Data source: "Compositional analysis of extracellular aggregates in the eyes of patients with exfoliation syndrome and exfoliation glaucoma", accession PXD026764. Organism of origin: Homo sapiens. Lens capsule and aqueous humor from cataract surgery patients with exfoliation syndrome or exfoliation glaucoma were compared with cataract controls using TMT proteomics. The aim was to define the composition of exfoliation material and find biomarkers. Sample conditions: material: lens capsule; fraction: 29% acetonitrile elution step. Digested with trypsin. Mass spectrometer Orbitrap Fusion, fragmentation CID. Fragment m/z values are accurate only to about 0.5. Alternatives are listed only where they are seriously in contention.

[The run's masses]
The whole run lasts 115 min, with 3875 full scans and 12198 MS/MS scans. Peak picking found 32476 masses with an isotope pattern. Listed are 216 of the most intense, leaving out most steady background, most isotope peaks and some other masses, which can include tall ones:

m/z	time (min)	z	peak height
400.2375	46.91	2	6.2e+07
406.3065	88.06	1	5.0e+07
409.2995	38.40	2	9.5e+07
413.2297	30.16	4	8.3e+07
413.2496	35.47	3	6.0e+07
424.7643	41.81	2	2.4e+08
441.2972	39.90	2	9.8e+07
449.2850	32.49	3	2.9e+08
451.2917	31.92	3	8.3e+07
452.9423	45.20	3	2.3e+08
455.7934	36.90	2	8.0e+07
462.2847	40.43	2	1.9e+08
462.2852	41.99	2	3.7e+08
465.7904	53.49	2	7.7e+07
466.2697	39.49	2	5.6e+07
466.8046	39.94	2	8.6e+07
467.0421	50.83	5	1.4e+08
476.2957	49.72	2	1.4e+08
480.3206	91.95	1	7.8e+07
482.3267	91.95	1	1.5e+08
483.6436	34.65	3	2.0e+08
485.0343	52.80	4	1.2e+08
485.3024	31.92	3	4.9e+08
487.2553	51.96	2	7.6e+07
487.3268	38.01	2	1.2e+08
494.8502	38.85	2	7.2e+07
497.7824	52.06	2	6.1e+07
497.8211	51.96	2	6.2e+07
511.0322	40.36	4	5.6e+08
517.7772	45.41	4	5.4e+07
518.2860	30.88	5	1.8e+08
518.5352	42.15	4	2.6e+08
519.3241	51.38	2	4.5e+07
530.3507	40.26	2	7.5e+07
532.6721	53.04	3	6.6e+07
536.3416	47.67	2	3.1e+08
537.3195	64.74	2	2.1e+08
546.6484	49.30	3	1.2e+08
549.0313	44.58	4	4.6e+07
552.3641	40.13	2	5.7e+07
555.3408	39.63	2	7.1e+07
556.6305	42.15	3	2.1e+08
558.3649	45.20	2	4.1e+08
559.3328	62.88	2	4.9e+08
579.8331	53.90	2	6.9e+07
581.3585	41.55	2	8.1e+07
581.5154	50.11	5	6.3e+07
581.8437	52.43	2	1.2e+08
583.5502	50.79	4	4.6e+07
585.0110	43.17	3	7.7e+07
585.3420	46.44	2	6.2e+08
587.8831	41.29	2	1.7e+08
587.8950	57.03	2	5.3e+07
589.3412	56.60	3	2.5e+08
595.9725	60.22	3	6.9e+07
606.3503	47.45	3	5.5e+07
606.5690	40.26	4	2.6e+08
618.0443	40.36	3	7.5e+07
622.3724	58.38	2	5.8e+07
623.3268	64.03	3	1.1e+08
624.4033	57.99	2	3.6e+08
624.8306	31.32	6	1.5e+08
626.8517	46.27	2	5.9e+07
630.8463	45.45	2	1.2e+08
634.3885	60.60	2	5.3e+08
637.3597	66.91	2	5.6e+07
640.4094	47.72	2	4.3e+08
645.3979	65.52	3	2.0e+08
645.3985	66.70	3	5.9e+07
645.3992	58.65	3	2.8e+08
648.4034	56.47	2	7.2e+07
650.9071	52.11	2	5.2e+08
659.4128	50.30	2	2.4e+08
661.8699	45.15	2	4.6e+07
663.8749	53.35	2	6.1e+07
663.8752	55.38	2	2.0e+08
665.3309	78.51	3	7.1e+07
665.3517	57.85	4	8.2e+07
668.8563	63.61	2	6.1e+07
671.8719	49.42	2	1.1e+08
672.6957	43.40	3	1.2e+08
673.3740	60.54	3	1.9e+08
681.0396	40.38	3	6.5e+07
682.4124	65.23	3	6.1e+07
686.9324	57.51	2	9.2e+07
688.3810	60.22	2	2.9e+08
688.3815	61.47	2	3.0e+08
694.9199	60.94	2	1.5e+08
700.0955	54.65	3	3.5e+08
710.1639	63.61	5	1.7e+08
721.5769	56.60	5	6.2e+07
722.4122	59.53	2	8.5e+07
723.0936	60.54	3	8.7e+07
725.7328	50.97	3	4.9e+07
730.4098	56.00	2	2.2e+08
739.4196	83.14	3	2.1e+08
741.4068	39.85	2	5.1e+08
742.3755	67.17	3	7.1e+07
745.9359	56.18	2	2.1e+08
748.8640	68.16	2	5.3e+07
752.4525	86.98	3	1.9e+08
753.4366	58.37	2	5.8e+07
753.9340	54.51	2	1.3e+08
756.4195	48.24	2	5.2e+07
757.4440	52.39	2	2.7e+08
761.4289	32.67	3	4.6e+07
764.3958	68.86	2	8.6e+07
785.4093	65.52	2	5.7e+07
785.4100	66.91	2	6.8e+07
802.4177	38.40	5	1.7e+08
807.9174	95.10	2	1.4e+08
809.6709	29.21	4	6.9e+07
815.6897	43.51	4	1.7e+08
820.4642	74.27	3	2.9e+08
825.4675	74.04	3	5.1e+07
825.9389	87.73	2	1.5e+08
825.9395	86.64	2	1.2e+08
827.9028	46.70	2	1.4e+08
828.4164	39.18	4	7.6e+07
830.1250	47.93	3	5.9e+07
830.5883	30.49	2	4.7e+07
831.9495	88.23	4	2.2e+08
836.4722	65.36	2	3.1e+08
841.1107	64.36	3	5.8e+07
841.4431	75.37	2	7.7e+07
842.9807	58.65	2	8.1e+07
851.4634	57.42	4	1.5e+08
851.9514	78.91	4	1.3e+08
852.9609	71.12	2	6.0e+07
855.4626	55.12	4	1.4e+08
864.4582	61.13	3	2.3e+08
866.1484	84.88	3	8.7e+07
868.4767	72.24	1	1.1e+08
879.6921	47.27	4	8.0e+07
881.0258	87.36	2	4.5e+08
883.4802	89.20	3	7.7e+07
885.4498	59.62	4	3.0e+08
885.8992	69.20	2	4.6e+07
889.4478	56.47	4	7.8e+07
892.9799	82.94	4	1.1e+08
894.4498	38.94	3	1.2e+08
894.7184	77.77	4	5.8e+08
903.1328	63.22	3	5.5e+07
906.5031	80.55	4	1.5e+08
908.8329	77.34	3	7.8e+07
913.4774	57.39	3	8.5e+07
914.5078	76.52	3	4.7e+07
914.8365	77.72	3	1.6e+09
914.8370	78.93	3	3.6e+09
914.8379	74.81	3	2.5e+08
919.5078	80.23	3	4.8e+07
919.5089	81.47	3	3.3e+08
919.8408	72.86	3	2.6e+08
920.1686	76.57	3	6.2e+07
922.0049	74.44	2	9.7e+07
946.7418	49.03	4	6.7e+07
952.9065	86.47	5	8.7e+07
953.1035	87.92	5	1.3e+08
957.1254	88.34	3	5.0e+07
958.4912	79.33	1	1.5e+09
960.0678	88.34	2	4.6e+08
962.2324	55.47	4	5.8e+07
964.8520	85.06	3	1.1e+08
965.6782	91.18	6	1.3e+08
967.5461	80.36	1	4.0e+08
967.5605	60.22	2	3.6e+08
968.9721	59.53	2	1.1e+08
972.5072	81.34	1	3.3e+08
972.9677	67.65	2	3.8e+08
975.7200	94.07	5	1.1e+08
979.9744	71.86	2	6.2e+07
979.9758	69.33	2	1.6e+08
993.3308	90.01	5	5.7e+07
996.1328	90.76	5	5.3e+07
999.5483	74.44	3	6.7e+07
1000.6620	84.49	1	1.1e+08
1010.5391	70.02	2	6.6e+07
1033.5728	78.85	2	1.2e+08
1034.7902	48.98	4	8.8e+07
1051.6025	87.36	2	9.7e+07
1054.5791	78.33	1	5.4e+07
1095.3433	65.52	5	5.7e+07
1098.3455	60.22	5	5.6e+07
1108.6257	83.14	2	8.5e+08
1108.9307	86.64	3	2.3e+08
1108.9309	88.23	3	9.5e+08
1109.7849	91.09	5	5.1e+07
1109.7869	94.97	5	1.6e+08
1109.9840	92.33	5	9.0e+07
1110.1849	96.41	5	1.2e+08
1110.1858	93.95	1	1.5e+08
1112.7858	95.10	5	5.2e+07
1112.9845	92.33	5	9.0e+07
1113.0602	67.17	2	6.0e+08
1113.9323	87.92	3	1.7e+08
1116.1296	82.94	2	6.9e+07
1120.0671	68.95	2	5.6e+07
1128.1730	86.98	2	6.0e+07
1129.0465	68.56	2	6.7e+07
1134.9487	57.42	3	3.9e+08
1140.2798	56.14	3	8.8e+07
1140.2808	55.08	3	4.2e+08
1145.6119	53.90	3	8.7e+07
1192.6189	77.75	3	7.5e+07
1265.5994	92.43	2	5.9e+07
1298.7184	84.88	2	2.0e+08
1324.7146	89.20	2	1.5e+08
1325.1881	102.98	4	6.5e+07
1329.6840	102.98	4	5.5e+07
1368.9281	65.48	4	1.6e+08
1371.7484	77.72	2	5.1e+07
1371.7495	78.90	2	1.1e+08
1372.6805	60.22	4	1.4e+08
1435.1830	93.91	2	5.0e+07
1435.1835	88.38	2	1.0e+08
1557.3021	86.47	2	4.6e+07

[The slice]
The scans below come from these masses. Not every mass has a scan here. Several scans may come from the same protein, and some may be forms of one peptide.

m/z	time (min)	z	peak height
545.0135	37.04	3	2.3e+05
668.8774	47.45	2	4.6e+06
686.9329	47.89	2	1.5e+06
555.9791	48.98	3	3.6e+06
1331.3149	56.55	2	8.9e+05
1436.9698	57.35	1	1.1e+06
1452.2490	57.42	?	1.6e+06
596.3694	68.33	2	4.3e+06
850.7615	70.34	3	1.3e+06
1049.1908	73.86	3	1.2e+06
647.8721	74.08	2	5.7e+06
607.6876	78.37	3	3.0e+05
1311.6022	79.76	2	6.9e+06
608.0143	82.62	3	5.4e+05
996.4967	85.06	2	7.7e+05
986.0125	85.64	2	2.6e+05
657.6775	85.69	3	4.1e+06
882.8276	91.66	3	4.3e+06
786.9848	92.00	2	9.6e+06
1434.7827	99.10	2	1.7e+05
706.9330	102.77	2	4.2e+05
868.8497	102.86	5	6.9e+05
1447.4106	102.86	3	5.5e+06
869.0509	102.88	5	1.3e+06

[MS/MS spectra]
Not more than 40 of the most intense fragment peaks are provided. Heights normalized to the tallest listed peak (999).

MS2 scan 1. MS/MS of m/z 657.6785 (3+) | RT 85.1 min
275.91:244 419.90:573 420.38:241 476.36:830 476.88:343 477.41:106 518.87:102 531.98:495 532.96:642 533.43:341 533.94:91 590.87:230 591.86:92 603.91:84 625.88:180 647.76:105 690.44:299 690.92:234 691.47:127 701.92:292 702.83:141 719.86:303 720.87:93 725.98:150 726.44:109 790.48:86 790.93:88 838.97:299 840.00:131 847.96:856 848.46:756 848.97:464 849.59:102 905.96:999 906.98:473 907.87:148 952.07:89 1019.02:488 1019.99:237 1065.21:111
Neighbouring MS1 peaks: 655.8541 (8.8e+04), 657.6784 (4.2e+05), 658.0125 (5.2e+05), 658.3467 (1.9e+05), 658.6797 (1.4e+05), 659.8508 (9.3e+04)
Fragment matches:
905.96 → y7+
847.96 → b12++
476.36 → b6++
532.96 → b7++
419.90 → b5++
1019.02 → y8+
906.98 → y7+ iso1
719.86 → y6+
838.97 → b5+
690.44 → b9++
701.92 → b4+ or y6-H2O+
275.91 → y2+
1019.99 → y8+ iso1
590.87 → y5+
625.88 → b8++ or y10-H2O++
725.98 → b10++
840.00 → b5+ iso1
1065.21 → b7+
720.87 → y6+ iso1
591.86 → y5+ iso1
952.07 → b6+
790.93 → b11++
Top candidate: [+229.1629]-PFLDHLIWEAEDTR 99%
From: Laminin subunit beta-2 (LAMB2, P55268)

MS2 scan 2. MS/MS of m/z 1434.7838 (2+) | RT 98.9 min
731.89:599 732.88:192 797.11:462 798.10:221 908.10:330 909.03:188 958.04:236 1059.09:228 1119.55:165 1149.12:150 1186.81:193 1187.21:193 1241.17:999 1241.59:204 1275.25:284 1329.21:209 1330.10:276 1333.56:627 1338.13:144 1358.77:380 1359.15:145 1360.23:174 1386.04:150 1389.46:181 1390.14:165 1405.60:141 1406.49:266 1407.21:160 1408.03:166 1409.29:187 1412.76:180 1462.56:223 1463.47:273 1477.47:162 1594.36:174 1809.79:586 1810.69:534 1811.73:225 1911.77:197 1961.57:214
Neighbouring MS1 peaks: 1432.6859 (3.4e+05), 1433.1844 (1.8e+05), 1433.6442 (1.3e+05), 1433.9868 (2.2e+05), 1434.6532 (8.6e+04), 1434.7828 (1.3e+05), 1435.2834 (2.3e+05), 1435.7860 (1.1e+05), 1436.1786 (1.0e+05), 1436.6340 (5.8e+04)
Fragment matches:
1241.17 → y24++
731.89 → b6+ or y14++
1809.79 → y17+
1810.69 → y17+ iso1
797.11 → y7+
1463.47 → b13+
1406.49 → b12+
958.04 → b8+
1059.09 → b9+
1462.56 → y14+
798.10 → y7+ iso1
1389.46 → b12-NH3+
1405.60 → y13+
Top candidate: [+229.1629]-TGGSAQ[+0.9840]PETPYSGPGLLIDSLVLLPR 65% / something unlisted 35%
From: Laminin subunit beta-2 (LAMB2, P55268), if the peptide is right

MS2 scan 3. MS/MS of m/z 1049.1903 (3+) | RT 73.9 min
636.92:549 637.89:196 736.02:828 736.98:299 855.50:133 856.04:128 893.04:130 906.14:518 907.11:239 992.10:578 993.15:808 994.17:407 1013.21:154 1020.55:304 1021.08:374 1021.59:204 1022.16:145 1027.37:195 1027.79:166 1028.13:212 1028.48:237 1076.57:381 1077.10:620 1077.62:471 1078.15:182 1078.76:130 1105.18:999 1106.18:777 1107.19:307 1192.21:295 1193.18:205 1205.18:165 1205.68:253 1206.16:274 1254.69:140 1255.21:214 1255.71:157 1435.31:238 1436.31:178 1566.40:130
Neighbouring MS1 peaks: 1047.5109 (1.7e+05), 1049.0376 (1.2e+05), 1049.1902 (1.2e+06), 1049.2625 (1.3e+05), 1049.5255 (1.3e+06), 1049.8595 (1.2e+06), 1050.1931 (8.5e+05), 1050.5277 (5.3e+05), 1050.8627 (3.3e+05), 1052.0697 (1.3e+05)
Fragment matches:
1105.18 → b8+
736.02 → y4+
993.15 → y7+
992.10 → b7+
636.92 → y3+
906.14 → y6+
1077.62 → y17++
994.17 → y7+ iso1
1076.57 → b17++
1021.08 → y16++
736.98 → y4+ iso1
1192.21 → b9+
1205.68 → b20++
907.11 → y6+ iso1
1435.31 → b11+
1255.21 → b21++
1193.18 → b9+ iso1
637.89 → y3+ iso1
1436.31 → b11+ iso1
855.50 → y13++
893.04 → b6+
1566.40 → b12+
Top candidate: [+229.1629]-TGPC[+57.0215]FTVISN[+0.9840]QMC[+57.0215]QGQLSGIVC[+57.0215]TK[+229.1629] 40% / [+229.1629]-TGPC[+57.0215]FTVISNQ[+0.9840]MC[+57.0215]QGQLSGIVC[+57.0215]TK[+229.1629] 30% / [+229.1629]-TGPC[+57.0215]FTVISNQMC[+57.0215]Q[+0.9840]GQLSGIVC[+57.0215]TK[+229.1629] 10% / [+229.1629]-TGPC[+57.0215]FTVISNQMC[+57.0215]QGQ[+0.9840]LSGIVC[+57.0215]TK[+229.1629] 5%
Localization is not certain.
From: Fibrillin-1 (FBN1, P35555)

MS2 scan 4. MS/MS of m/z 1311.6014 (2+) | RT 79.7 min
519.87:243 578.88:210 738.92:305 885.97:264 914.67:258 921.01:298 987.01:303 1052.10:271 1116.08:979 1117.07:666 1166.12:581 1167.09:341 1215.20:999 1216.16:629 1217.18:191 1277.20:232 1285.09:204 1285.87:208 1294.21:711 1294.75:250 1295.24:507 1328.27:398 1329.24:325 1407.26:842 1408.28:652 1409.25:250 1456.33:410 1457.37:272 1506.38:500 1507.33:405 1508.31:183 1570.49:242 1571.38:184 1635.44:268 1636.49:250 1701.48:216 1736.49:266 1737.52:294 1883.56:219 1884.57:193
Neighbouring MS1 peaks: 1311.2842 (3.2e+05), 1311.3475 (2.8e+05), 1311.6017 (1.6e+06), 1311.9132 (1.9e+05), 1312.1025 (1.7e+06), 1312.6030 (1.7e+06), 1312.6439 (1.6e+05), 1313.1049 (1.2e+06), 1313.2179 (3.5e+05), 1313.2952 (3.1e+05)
Fragment matches:
1215.20 → b8+
1116.08 → b7+
1407.26 → y12+
1294.21 → y11+
1117.07 → b7+ iso1
1408.28 → y12+ iso1
1216.16 → b8+ iso1
1166.12 → y10+
1506.38 → y13+
1456.33 → b10+
1507.33 → y13+ iso1
1328.27 → b9+
1167.09 → y10+ iso1
1329.24 → b9+ iso1
738.92 → b4+
987.01 → b6+
921.01 → y8+
1737.52 → y15+ iso1
1457.37 → b10+ iso1
1052.10 → y9+
1635.44 → y14+
1736.49 → y15+
885.97 → b5+
1636.49 → y14+ iso1
519.87 → y5+
1570.49 → b11+
1277.20 → y11-NH3+
1883.56 → y16+
1701.48 → b12+
578.88 → b3+
1884.57 → y16+ iso1
1571.38 → b11+ iso1
Top candidate: [+229.1629]-EGYC[+57.0215]FTEVLQNMC[+57.0215]QIGSSNR 99%
From: Fibrillin-1 (FBN1, P35555)

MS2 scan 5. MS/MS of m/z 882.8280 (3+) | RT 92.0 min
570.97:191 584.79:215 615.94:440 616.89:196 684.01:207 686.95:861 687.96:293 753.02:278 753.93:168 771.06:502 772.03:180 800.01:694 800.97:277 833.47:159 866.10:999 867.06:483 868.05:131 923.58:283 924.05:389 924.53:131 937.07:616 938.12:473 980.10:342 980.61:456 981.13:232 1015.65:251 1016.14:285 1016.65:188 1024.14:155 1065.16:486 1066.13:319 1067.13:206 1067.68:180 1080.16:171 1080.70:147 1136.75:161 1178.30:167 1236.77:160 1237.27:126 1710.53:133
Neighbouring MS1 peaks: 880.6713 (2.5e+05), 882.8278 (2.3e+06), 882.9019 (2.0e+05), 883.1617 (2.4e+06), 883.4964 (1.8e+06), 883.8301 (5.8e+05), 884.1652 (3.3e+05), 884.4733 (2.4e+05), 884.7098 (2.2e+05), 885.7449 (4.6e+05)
Fragment matches:
866.10 → b6-H2O+
686.95 → y7+
800.01 → y8+
937.07 → y9+
771.06 → b5+
1065.16 → y10+
867.06 → b6-H2O+ iso1
980.61 → b16++
615.94 → y6+
924.05 → b15++
1066.13 → y10+ iso1
687.96 → y7+ iso1
1016.14 → b17++
753.02 → b5-H2O+
800.97 → y8+ iso1
684.01 → b4+
616.89 → y6+ iso1
570.97 → b3+
772.03 → b5+ iso1
1080.16 → b19++
1178.30 → y11+
1136.75 → b20++
1236.77 → b22++
833.47 → y16++
Top candidate: [+229.1629]-VLELSIPASAEQ[+0.9840]IQHLAGAIAER 60% / [+229.1629]-VLELSIPASAEQIQ[+0.9840]HLAGAIAER 25% / something unlisted 15%
Localization is not certain.
From: Laminin subunit beta-2 (LAMB2, P55268)

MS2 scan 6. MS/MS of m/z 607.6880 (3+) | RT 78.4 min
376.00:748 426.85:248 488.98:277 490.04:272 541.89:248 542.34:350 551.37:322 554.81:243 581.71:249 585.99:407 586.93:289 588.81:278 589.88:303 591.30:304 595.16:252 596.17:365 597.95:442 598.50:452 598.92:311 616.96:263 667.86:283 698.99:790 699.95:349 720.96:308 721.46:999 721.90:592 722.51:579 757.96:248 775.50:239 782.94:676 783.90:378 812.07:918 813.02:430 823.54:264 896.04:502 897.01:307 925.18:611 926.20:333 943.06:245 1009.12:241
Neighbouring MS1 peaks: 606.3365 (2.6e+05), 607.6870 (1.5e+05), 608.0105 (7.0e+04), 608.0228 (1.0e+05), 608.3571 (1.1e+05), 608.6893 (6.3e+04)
Fragment matches:
812.07 → b5+
698.99 → b4+
782.94 → y6+
925.18 → b6+
896.04 → y7+
813.02 → b5+ iso1
585.99 → b3+
783.90 → y6+ iso1
699.95 → b4+ iso1
926.20 → b6+ iso1
897.01 → y7+ iso1
667.86 → y5+
823.54 → b12++
426.85 → y3+
554.81 → y4+
1009.12 → y8+
Top candidate: [+229.1629]-LENLLLLDLQHN[+0.9840]R 65% / [+229.1629]-LENLLLLDLQ[+0.9840]HNR 15% / [+229.1629]-LENLLLLDLQHNR[+0.9840] 10%
Localization is not certain.
From: Prolargin (PRELP, P51888)

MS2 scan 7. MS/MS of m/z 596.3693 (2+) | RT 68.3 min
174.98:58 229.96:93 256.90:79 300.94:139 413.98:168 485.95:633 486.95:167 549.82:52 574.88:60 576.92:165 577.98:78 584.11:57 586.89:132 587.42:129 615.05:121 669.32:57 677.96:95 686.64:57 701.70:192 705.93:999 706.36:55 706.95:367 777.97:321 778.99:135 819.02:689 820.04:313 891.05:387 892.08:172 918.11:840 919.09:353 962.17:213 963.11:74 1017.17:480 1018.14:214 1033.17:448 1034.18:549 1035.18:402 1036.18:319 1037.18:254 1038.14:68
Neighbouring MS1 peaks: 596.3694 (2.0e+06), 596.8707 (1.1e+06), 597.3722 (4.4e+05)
Fragment matches:
705.93 → b4+
918.11 → b6+
819.02 → b5+
485.95 → y4+
1017.17 → b7+
891.05 → y7+
919.09 → b6+ iso1
777.97 → y6+
820.04 → b5+ iso1
1018.14 → b7+ iso1
892.08 → y7+ iso1
413.98 → b2+
486.95 → y4+ iso1
576.92 → b3+
300.94 → b1+
778.99 → y6+ iso1
586.89 → parent-H2O++
615.05 → y5+
677.96 → a4+
256.90 → y2-NH3+
577.98 → b3+ iso1
Top candidate: [+229.1629]-ALYELVVR 99%
From: Laminin subunit beta-2 (LAMB2, P55268)

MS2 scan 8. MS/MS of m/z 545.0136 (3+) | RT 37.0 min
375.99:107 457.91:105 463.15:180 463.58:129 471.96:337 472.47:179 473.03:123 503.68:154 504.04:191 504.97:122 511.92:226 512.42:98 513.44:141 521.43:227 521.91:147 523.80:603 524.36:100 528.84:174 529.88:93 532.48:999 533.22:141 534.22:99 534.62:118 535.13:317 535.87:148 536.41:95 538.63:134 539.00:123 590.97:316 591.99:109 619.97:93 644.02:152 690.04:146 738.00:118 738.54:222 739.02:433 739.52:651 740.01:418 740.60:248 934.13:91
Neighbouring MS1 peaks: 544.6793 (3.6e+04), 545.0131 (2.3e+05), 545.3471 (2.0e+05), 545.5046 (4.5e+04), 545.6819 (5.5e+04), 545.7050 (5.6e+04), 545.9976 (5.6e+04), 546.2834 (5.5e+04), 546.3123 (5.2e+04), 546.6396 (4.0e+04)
Fragment matches:
523.80 → y7++
471.96 → b4++
590.97 → y3+
521.43 → b5++
504.04 → y2+
463.15 → b4-H2O++
690.04 → y4+
539.00 → parent-H2O+++
591.99 → y3+ iso1
375.99 → y1+
Top candidate: [+229.1629]-K[+229.1629]LNEVSQK[+229.1629] 95%
From: Fibrillin-1 (FBN1, P35555)

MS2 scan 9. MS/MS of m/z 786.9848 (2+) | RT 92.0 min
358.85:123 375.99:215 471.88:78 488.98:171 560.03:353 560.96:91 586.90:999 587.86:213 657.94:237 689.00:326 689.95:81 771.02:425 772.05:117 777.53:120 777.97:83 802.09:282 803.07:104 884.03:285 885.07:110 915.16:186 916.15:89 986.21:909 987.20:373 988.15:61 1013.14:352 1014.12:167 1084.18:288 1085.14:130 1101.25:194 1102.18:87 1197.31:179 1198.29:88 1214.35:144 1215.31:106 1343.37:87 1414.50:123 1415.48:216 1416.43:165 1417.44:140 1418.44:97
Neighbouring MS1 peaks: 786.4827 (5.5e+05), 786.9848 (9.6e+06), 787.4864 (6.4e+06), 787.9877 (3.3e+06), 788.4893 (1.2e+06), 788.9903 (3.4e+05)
Fragment matches:
586.90 → b3+
986.21 → y7+
771.02 → b5+
987.20 → y7+ iso1
560.03 → y3+
1013.14 → b7+
689.00 → y4+
1084.18 → b8+
884.03 → b6+
802.09 → y5+
657.94 → b4+
375.99 → y1+
587.86 → b3+ iso1
1101.25 → y8+
915.16 → y6+
1197.31 → b9+
488.98 → y2+
1014.12 → b7+ iso1
1214.35 → y9+
1085.14 → b8+ iso1
358.85 → b1+
777.53 → parent-H2O++
772.05 → b5+ iso1
885.07 → b6+ iso1
1215.31 → y9+ iso1
803.07 → y5+ iso1
560.96 → y3+ iso1
916.15 → y6+ iso1
1198.29 → b9+ iso1
1102.18 → y8+ iso1
689.95 → y4+ iso1
471.88 → b2+
Top candidate: [+229.1629]-Q[+0.9840]LDALLEALK[+229.1629] 99%
From: Laminin subunit beta-2 (LAMB2, P55268)

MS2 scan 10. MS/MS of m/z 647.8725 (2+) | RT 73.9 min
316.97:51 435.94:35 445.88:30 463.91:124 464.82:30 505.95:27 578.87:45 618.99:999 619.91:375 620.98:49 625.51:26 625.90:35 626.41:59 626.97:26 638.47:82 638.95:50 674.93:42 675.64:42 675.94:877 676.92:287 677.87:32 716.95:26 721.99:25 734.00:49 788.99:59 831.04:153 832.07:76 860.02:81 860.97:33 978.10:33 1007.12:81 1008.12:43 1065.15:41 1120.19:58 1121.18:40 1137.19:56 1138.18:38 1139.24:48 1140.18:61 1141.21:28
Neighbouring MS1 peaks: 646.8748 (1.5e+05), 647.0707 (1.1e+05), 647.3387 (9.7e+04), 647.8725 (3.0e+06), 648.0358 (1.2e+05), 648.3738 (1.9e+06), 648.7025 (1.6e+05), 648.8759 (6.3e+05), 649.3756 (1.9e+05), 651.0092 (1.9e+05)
Fragment matches:
618.99 → y5+
675.94 → b4+
619.91 → y5+ iso1
676.92 → b4+ iso1
831.04 → y7+
463.91 → b2+
638.47 → parent-H2O++
860.02 → b6+
1007.12 → b7+
788.99 → b5+
1120.19 → b8+
316.97 → b1+
734.00 → y6+
1008.12 → b7+ iso1
1121.18 → b8+ iso1
435.94 → a2+
860.97 → b6+ iso1
978.10 → y8+
445.88 → b2-H2O+
464.82 → b2+ iso1
505.95 → y4+
716.95 → y6-NH3+
Top candidate: [+229.1629]-SFPN[+0.9840]LAFIR 99%
From: Prolargin (PRELP, P51888)

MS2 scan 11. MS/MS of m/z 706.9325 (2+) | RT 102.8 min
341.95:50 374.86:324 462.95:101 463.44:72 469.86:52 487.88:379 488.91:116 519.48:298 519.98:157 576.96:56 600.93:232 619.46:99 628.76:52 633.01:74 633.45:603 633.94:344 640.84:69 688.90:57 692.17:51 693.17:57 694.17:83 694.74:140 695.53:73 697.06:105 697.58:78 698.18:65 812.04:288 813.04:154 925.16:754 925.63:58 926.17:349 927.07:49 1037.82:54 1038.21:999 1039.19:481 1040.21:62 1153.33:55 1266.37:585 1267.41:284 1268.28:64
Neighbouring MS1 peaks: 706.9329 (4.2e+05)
Fragment matches:
1038.21 → b7+
925.16 → b6+
1266.37 → b9+
1039.19 → b7+ iso1
487.88 → y4+
374.86 → y3+
812.04 → b5+
1267.41 → b9+ iso1
600.93 → y5+
813.04 → b5+ iso1
488.91 → y4+ iso1
697.06 → y6-NH3+
697.58 → parent-H2O++
1153.33 → b8+
469.86 → y4-H2O+
Top candidate: [+229.1629]-LENLLLLDLQ 95%
From: Prolargin (PRELP, P51888)

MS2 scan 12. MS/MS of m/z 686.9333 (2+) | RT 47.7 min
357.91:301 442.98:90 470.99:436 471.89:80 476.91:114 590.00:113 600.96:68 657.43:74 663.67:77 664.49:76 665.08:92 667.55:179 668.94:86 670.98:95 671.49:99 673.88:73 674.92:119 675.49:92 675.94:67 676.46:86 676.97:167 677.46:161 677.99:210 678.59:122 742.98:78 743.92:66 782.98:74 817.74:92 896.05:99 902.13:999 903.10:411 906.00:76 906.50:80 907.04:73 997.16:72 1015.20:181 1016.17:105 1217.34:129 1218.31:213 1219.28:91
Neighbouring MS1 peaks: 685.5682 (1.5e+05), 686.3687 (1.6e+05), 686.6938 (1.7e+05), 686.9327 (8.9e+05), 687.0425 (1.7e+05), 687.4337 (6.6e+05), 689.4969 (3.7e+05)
Fragment matches:
902.13 → y6+
470.99 → b2+
903.10 → y6+ iso1
357.91 → b1+
1015.20 → y7+
676.97 → y4+
677.46 → parent-H2O++
476.91 → y2+
590.00 → y3+
1016.17 → y7+ iso1
896.05 → b6+
442.98 → a2+
471.89 → b2+ iso1
782.98 → b5+
Top candidate: [+229.1629]-QLPQSITK[+229.1629] 95%
From: Fibrillin-1 (FBN1, P35555)

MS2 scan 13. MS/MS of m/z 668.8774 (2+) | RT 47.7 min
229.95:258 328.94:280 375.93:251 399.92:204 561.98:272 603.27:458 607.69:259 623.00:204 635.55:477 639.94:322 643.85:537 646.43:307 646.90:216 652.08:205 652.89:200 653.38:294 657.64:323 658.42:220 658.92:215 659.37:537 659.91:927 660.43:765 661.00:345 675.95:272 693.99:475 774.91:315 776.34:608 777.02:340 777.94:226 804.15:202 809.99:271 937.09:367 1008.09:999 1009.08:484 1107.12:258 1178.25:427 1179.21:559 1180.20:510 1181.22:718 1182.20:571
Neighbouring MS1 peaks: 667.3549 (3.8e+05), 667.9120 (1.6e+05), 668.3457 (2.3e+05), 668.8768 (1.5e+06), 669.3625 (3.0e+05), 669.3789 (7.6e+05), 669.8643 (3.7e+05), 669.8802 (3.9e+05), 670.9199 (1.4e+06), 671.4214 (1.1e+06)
Fragment matches:
1008.09 → y6+
659.91 → parent-H2O++
1009.08 → y6+ iso1
937.09 → y5+
777.02 → y4+
328.94 → b1+
561.98 → y2+
675.95 → y3+
375.93 → y1+
399.92 → b2+
Top candidate: [+229.1629]-VAC[+57.0215]TNWK[+229.1629] 98%
From: Carbohydrate sulfotransferase 12 (CHST12, Q9NRB3) (or a close relative)

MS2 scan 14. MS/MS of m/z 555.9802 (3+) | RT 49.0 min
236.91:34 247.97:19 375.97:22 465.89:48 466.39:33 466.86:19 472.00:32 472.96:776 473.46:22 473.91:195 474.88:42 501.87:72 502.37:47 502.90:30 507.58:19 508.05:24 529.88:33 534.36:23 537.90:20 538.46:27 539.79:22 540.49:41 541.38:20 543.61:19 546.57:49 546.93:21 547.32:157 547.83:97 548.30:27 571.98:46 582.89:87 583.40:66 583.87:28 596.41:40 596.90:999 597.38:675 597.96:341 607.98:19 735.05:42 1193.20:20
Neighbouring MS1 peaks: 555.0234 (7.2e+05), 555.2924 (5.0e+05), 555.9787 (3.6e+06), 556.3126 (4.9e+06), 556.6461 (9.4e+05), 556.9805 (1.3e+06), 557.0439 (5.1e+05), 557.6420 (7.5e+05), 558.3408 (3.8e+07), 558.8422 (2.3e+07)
Fragment matches:
596.90 → b8++
472.96 → y2+
547.32 → b7++
465.89 → b6++
571.98 → y3+
735.05 → y4+
236.91 → y2++
538.46 → b7-H2O++
375.97 → y1+
1193.20 → b8+
607.98 → b4+
Top candidate: [+229.1629]-HGAIYC[+57.0215]YVPK[+229.1629] 85% / something unlisted 15%
From: Carbohydrate sulfotransferase 12 (CHST12, Q9NRB3)

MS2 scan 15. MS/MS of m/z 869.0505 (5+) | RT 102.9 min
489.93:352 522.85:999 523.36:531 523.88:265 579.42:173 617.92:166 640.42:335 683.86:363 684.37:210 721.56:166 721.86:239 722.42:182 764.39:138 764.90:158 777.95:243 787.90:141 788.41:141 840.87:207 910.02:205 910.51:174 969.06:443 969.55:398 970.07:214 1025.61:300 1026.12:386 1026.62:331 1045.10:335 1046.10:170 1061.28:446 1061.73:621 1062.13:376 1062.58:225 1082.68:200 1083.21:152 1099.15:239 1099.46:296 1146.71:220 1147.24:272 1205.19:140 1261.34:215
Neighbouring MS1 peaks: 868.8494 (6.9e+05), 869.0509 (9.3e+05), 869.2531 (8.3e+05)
Fragment matches:
522.85 → y8++
969.06 → b16++
1026.12 → b17++
489.93 → y3+
1045.10 → y8+
1147.24 → b19++
777.95 → y5+
1261.34 → b21++
910.02 → y14++
1082.68 → b18++
579.42 → y9++
1046.10 → y8+ iso1
617.92 → y4+
764.39 → b12++
Top candidate: [+229.1629]-ILC[+57.0215]PGGEGFRPNPITVILEDIDEC[+57.0215]QELPGLC[+57.0215]QGGK[+229.1629] as its M+1 isotope 90%
From: Fibrillin-1 (FBN1, P35555)

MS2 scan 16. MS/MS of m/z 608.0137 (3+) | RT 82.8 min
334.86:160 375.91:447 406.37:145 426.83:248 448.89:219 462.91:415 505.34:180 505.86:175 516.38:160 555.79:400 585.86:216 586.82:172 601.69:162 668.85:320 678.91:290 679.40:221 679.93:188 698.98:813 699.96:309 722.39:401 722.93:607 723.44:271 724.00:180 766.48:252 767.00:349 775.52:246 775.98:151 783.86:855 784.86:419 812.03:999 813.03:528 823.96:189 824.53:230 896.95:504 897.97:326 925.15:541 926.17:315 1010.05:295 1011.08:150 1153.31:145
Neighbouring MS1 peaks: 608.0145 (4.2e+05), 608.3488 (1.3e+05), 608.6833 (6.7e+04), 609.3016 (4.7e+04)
Against scan 11, this peptide measures about 409.17 Da heavier. Recurring here: that scan's b5+, b6+ and b8+. Shifted by that mass: that scan's y3+ to 783.86 (y6+ here), y4+ to 896.95 (y7+ here), y5+ to 1010.05 (y8+ here).
Fragment matches:
812.03 → b5+
783.86 → y6+
698.98 → b4+
925.15 → b6+
813.03 → b5+ iso1
896.95 → y7+
784.86 → y6+ iso1
462.91 → b6++
555.79 → y4+
767.00 → b11++
897.97 → y7+ iso1
668.85 → y5+
926.17 → b6+ iso1
699.96 → b4+ iso1
1010.05 → y8+
426.83 → y3+
824.53 → b12++
448.89 → y7++
585.86 → b3+
505.34 → y8++
601.69 → parent-H2O+++
334.86 → y5++
1011.08 → y8+ iso1
1153.31 → b8+
Top candidate: [+229.1629]-LENLLLLDLQ[+0.9840]HN[+0.9840]R 95%
From: Prolargin (PRELP, P51888)

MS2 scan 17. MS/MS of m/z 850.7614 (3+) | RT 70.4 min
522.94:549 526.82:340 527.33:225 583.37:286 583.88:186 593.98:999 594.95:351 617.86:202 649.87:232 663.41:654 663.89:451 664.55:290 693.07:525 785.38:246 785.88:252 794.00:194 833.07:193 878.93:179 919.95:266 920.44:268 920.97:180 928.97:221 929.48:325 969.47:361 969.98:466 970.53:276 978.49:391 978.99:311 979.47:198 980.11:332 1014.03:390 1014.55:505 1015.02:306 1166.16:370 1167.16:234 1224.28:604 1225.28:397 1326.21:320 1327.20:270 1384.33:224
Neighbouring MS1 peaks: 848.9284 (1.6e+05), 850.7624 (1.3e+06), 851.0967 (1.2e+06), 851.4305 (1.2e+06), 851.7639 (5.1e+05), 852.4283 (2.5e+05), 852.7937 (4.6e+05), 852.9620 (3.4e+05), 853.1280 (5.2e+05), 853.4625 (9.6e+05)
Fragment matches:
593.98 → y3+
663.41 → b9++
1224.28 → y9+
522.94 → y2+
693.07 → y4+
1014.55 → b16++
1225.28 → y9+ iso1
978.49 → b15++
1166.16 → b8+
594.95 → y3+ iso1
526.82 → b7++
980.11 → y7+
929.48 → b14++
1326.21 → b9+
583.37 → b8++
1327.20 → b9+ iso1
920.44 → b14-H2O++ or b14-NH3++
785.88 → b11++
1167.16 → b8+ iso1
1384.33 → y10+
833.07 → y6-H2O+
878.93 → b13++
Top candidate: [+229.1629]-GWGPHC[+57.0215]EIC[+57.0215]PFQ[+0.9840]GTVAFK[+229.1629] 85% / something unlisted 15%
From: Fibrillin-1 (FBN1, P35555)

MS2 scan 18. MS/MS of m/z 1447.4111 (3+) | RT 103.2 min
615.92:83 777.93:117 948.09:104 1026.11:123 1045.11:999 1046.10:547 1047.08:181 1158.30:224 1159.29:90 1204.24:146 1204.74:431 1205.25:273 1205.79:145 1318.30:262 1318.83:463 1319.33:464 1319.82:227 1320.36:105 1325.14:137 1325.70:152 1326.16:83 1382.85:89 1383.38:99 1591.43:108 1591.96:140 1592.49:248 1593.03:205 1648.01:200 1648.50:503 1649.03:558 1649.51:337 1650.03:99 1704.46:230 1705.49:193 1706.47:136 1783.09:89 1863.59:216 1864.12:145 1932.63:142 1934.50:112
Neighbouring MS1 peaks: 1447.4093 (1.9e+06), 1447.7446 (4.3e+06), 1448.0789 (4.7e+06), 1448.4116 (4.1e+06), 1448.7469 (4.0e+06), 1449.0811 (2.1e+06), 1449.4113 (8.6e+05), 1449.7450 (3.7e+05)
Fragment matches:
1045.11 → y8+
1046.10 → y8+ iso1
1648.50 → b27++
1318.83 → b22++
1204.74 → b20++
1704.46 → y13+
1158.30 → y9+
1705.49 → y13+ iso1
1932.63 → y15+
1591.96 → b26++
1026.11 → b17++
777.93 → y5+
948.09 → y7+
1383.38 → b23++
1159.29 → y9+ iso1
615.92 → b3+
Top candidate: [+229.1629]-ILC[+57.0215]PGGEGFRPNPITVILEDIDEC[+57.0215]QELPGLC[+57.0215]QGGK[+229.1629] 90%
From: Fibrillin-1 (FBN1, P35555)

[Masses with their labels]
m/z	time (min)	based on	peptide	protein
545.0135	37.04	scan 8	[+229.1629]-K[+229.1629]LNEVSQK[+229.1629]	FBN1
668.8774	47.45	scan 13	[+229.1629]-VAC[+57.0215]TNWK[+229.1629]	CHST12 (or a close relative)
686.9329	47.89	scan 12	[+229.1629]-QLPQSITK[+229.1629]	FBN1
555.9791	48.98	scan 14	[+229.1629]-HGAIYC[+57.0215]YVPK[+229.1629]	CHST12
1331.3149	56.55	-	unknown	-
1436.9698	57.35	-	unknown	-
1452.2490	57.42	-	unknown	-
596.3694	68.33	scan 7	[+229.1629]-ALYELVVR	LAMB2
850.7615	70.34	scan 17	[+229.1629]-GWGPHC[+57.0215]EIC[+57.0215]PFQ[+0.9840]GTVAFK[+229.1629]	FBN1
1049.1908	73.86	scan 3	[+229.1629]-TGPC[+57.0215]FTVISN[+0.9840]QMC[+57.0215]QGQLSGIVC[+57.0215]TK[+229.1629] (site uncertain)	FBN1
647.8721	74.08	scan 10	[+229.1629]-SFPN[+0.9840]LAFIR	PRELP
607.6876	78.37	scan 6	[+229.1629]-LENLLLLDLQHN[+0.9840]R (site uncertain)	PRELP
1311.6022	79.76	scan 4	[+229.1629]-EGYC[+57.0215]FTEVLQNMC[+57.0215]QIGSSNR	FBN1
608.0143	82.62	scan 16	[+229.1629]-LENLLLLDLQ[+0.9840]HN[+0.9840]R	PRELP
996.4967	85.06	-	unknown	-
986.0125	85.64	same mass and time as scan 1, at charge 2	[+229.1629]-PFLDHLIWEAEDTR	LAMB2
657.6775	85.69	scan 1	[+229.1629]-PFLDHLIWEAEDTR	LAMB2
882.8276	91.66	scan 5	[+229.1629]-VLELSIPASAEQ[+0.9840]IQHLAGAIAER (site uncertain)	LAMB2
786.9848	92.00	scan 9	[+229.1629]-Q[+0.9840]LDALLEALK[+229.1629]	LAMB2
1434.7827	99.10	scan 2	[+229.1629]-TGGSAQ[+0.9840]PETPYSGPGLLIDSLVLLPR (uncertain)	LAMB2, if the peptide is right
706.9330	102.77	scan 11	[+229.1629]-LENLLLLDLQ	PRELP
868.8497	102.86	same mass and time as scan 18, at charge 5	[+229.1629]-ILC[+57.0215]PGGEGFRPNPITVILEDIDEC[+57.0215]QELPGLC[+57.0215]QGGK[+229.1629]	FBN1
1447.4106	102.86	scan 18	[+229.1629]-ILC[+57.0215]PGGEGFRPNPITVILEDIDEC[+57.0215]QELPGLC[+57.0215]QGGK[+229.1629]	FBN1
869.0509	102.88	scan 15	[+229.1629]-ILC[+57.0215]PGGEGFRPNPITVILEDIDEC[+57.0215]QELPGLC[+57.0215]QGGK[+229.1629] as its M+1 isotope	FBN1

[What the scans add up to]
- Scans 1, 5, 7 and 9: 4 peptides of Laminin subunit beta-2 (LAMB2, P55268). These scans cover residues 273-280, 562-575, 1540-1562 and 1662-1671 of its 1798 residues. Scan 2 may belong here too.
- Scans 3, 4, 8, 12, 15, 17 and 18: 6 peptides of Fibrillin-1 (FBN1, P35555). These scans cover residues 183-206, 278-285, 348-355, 1587-1621, 2336-2355 and 2370-2387 of its 2871 residues.
- Scans 6, 10, 11 and 16: 3 peptides of Prolargin (PRELP, P51888). These scans cover residues 194-206 and 264-272 of its 382 residues.
- Scans 13 and 14: 2 peptides of Carbohydrate sulfotransferase 12 (CHST12, Q9NRB3). These scans cover residues 163-179 of its 414 residues. 1 of the peptides could also come from a close relative.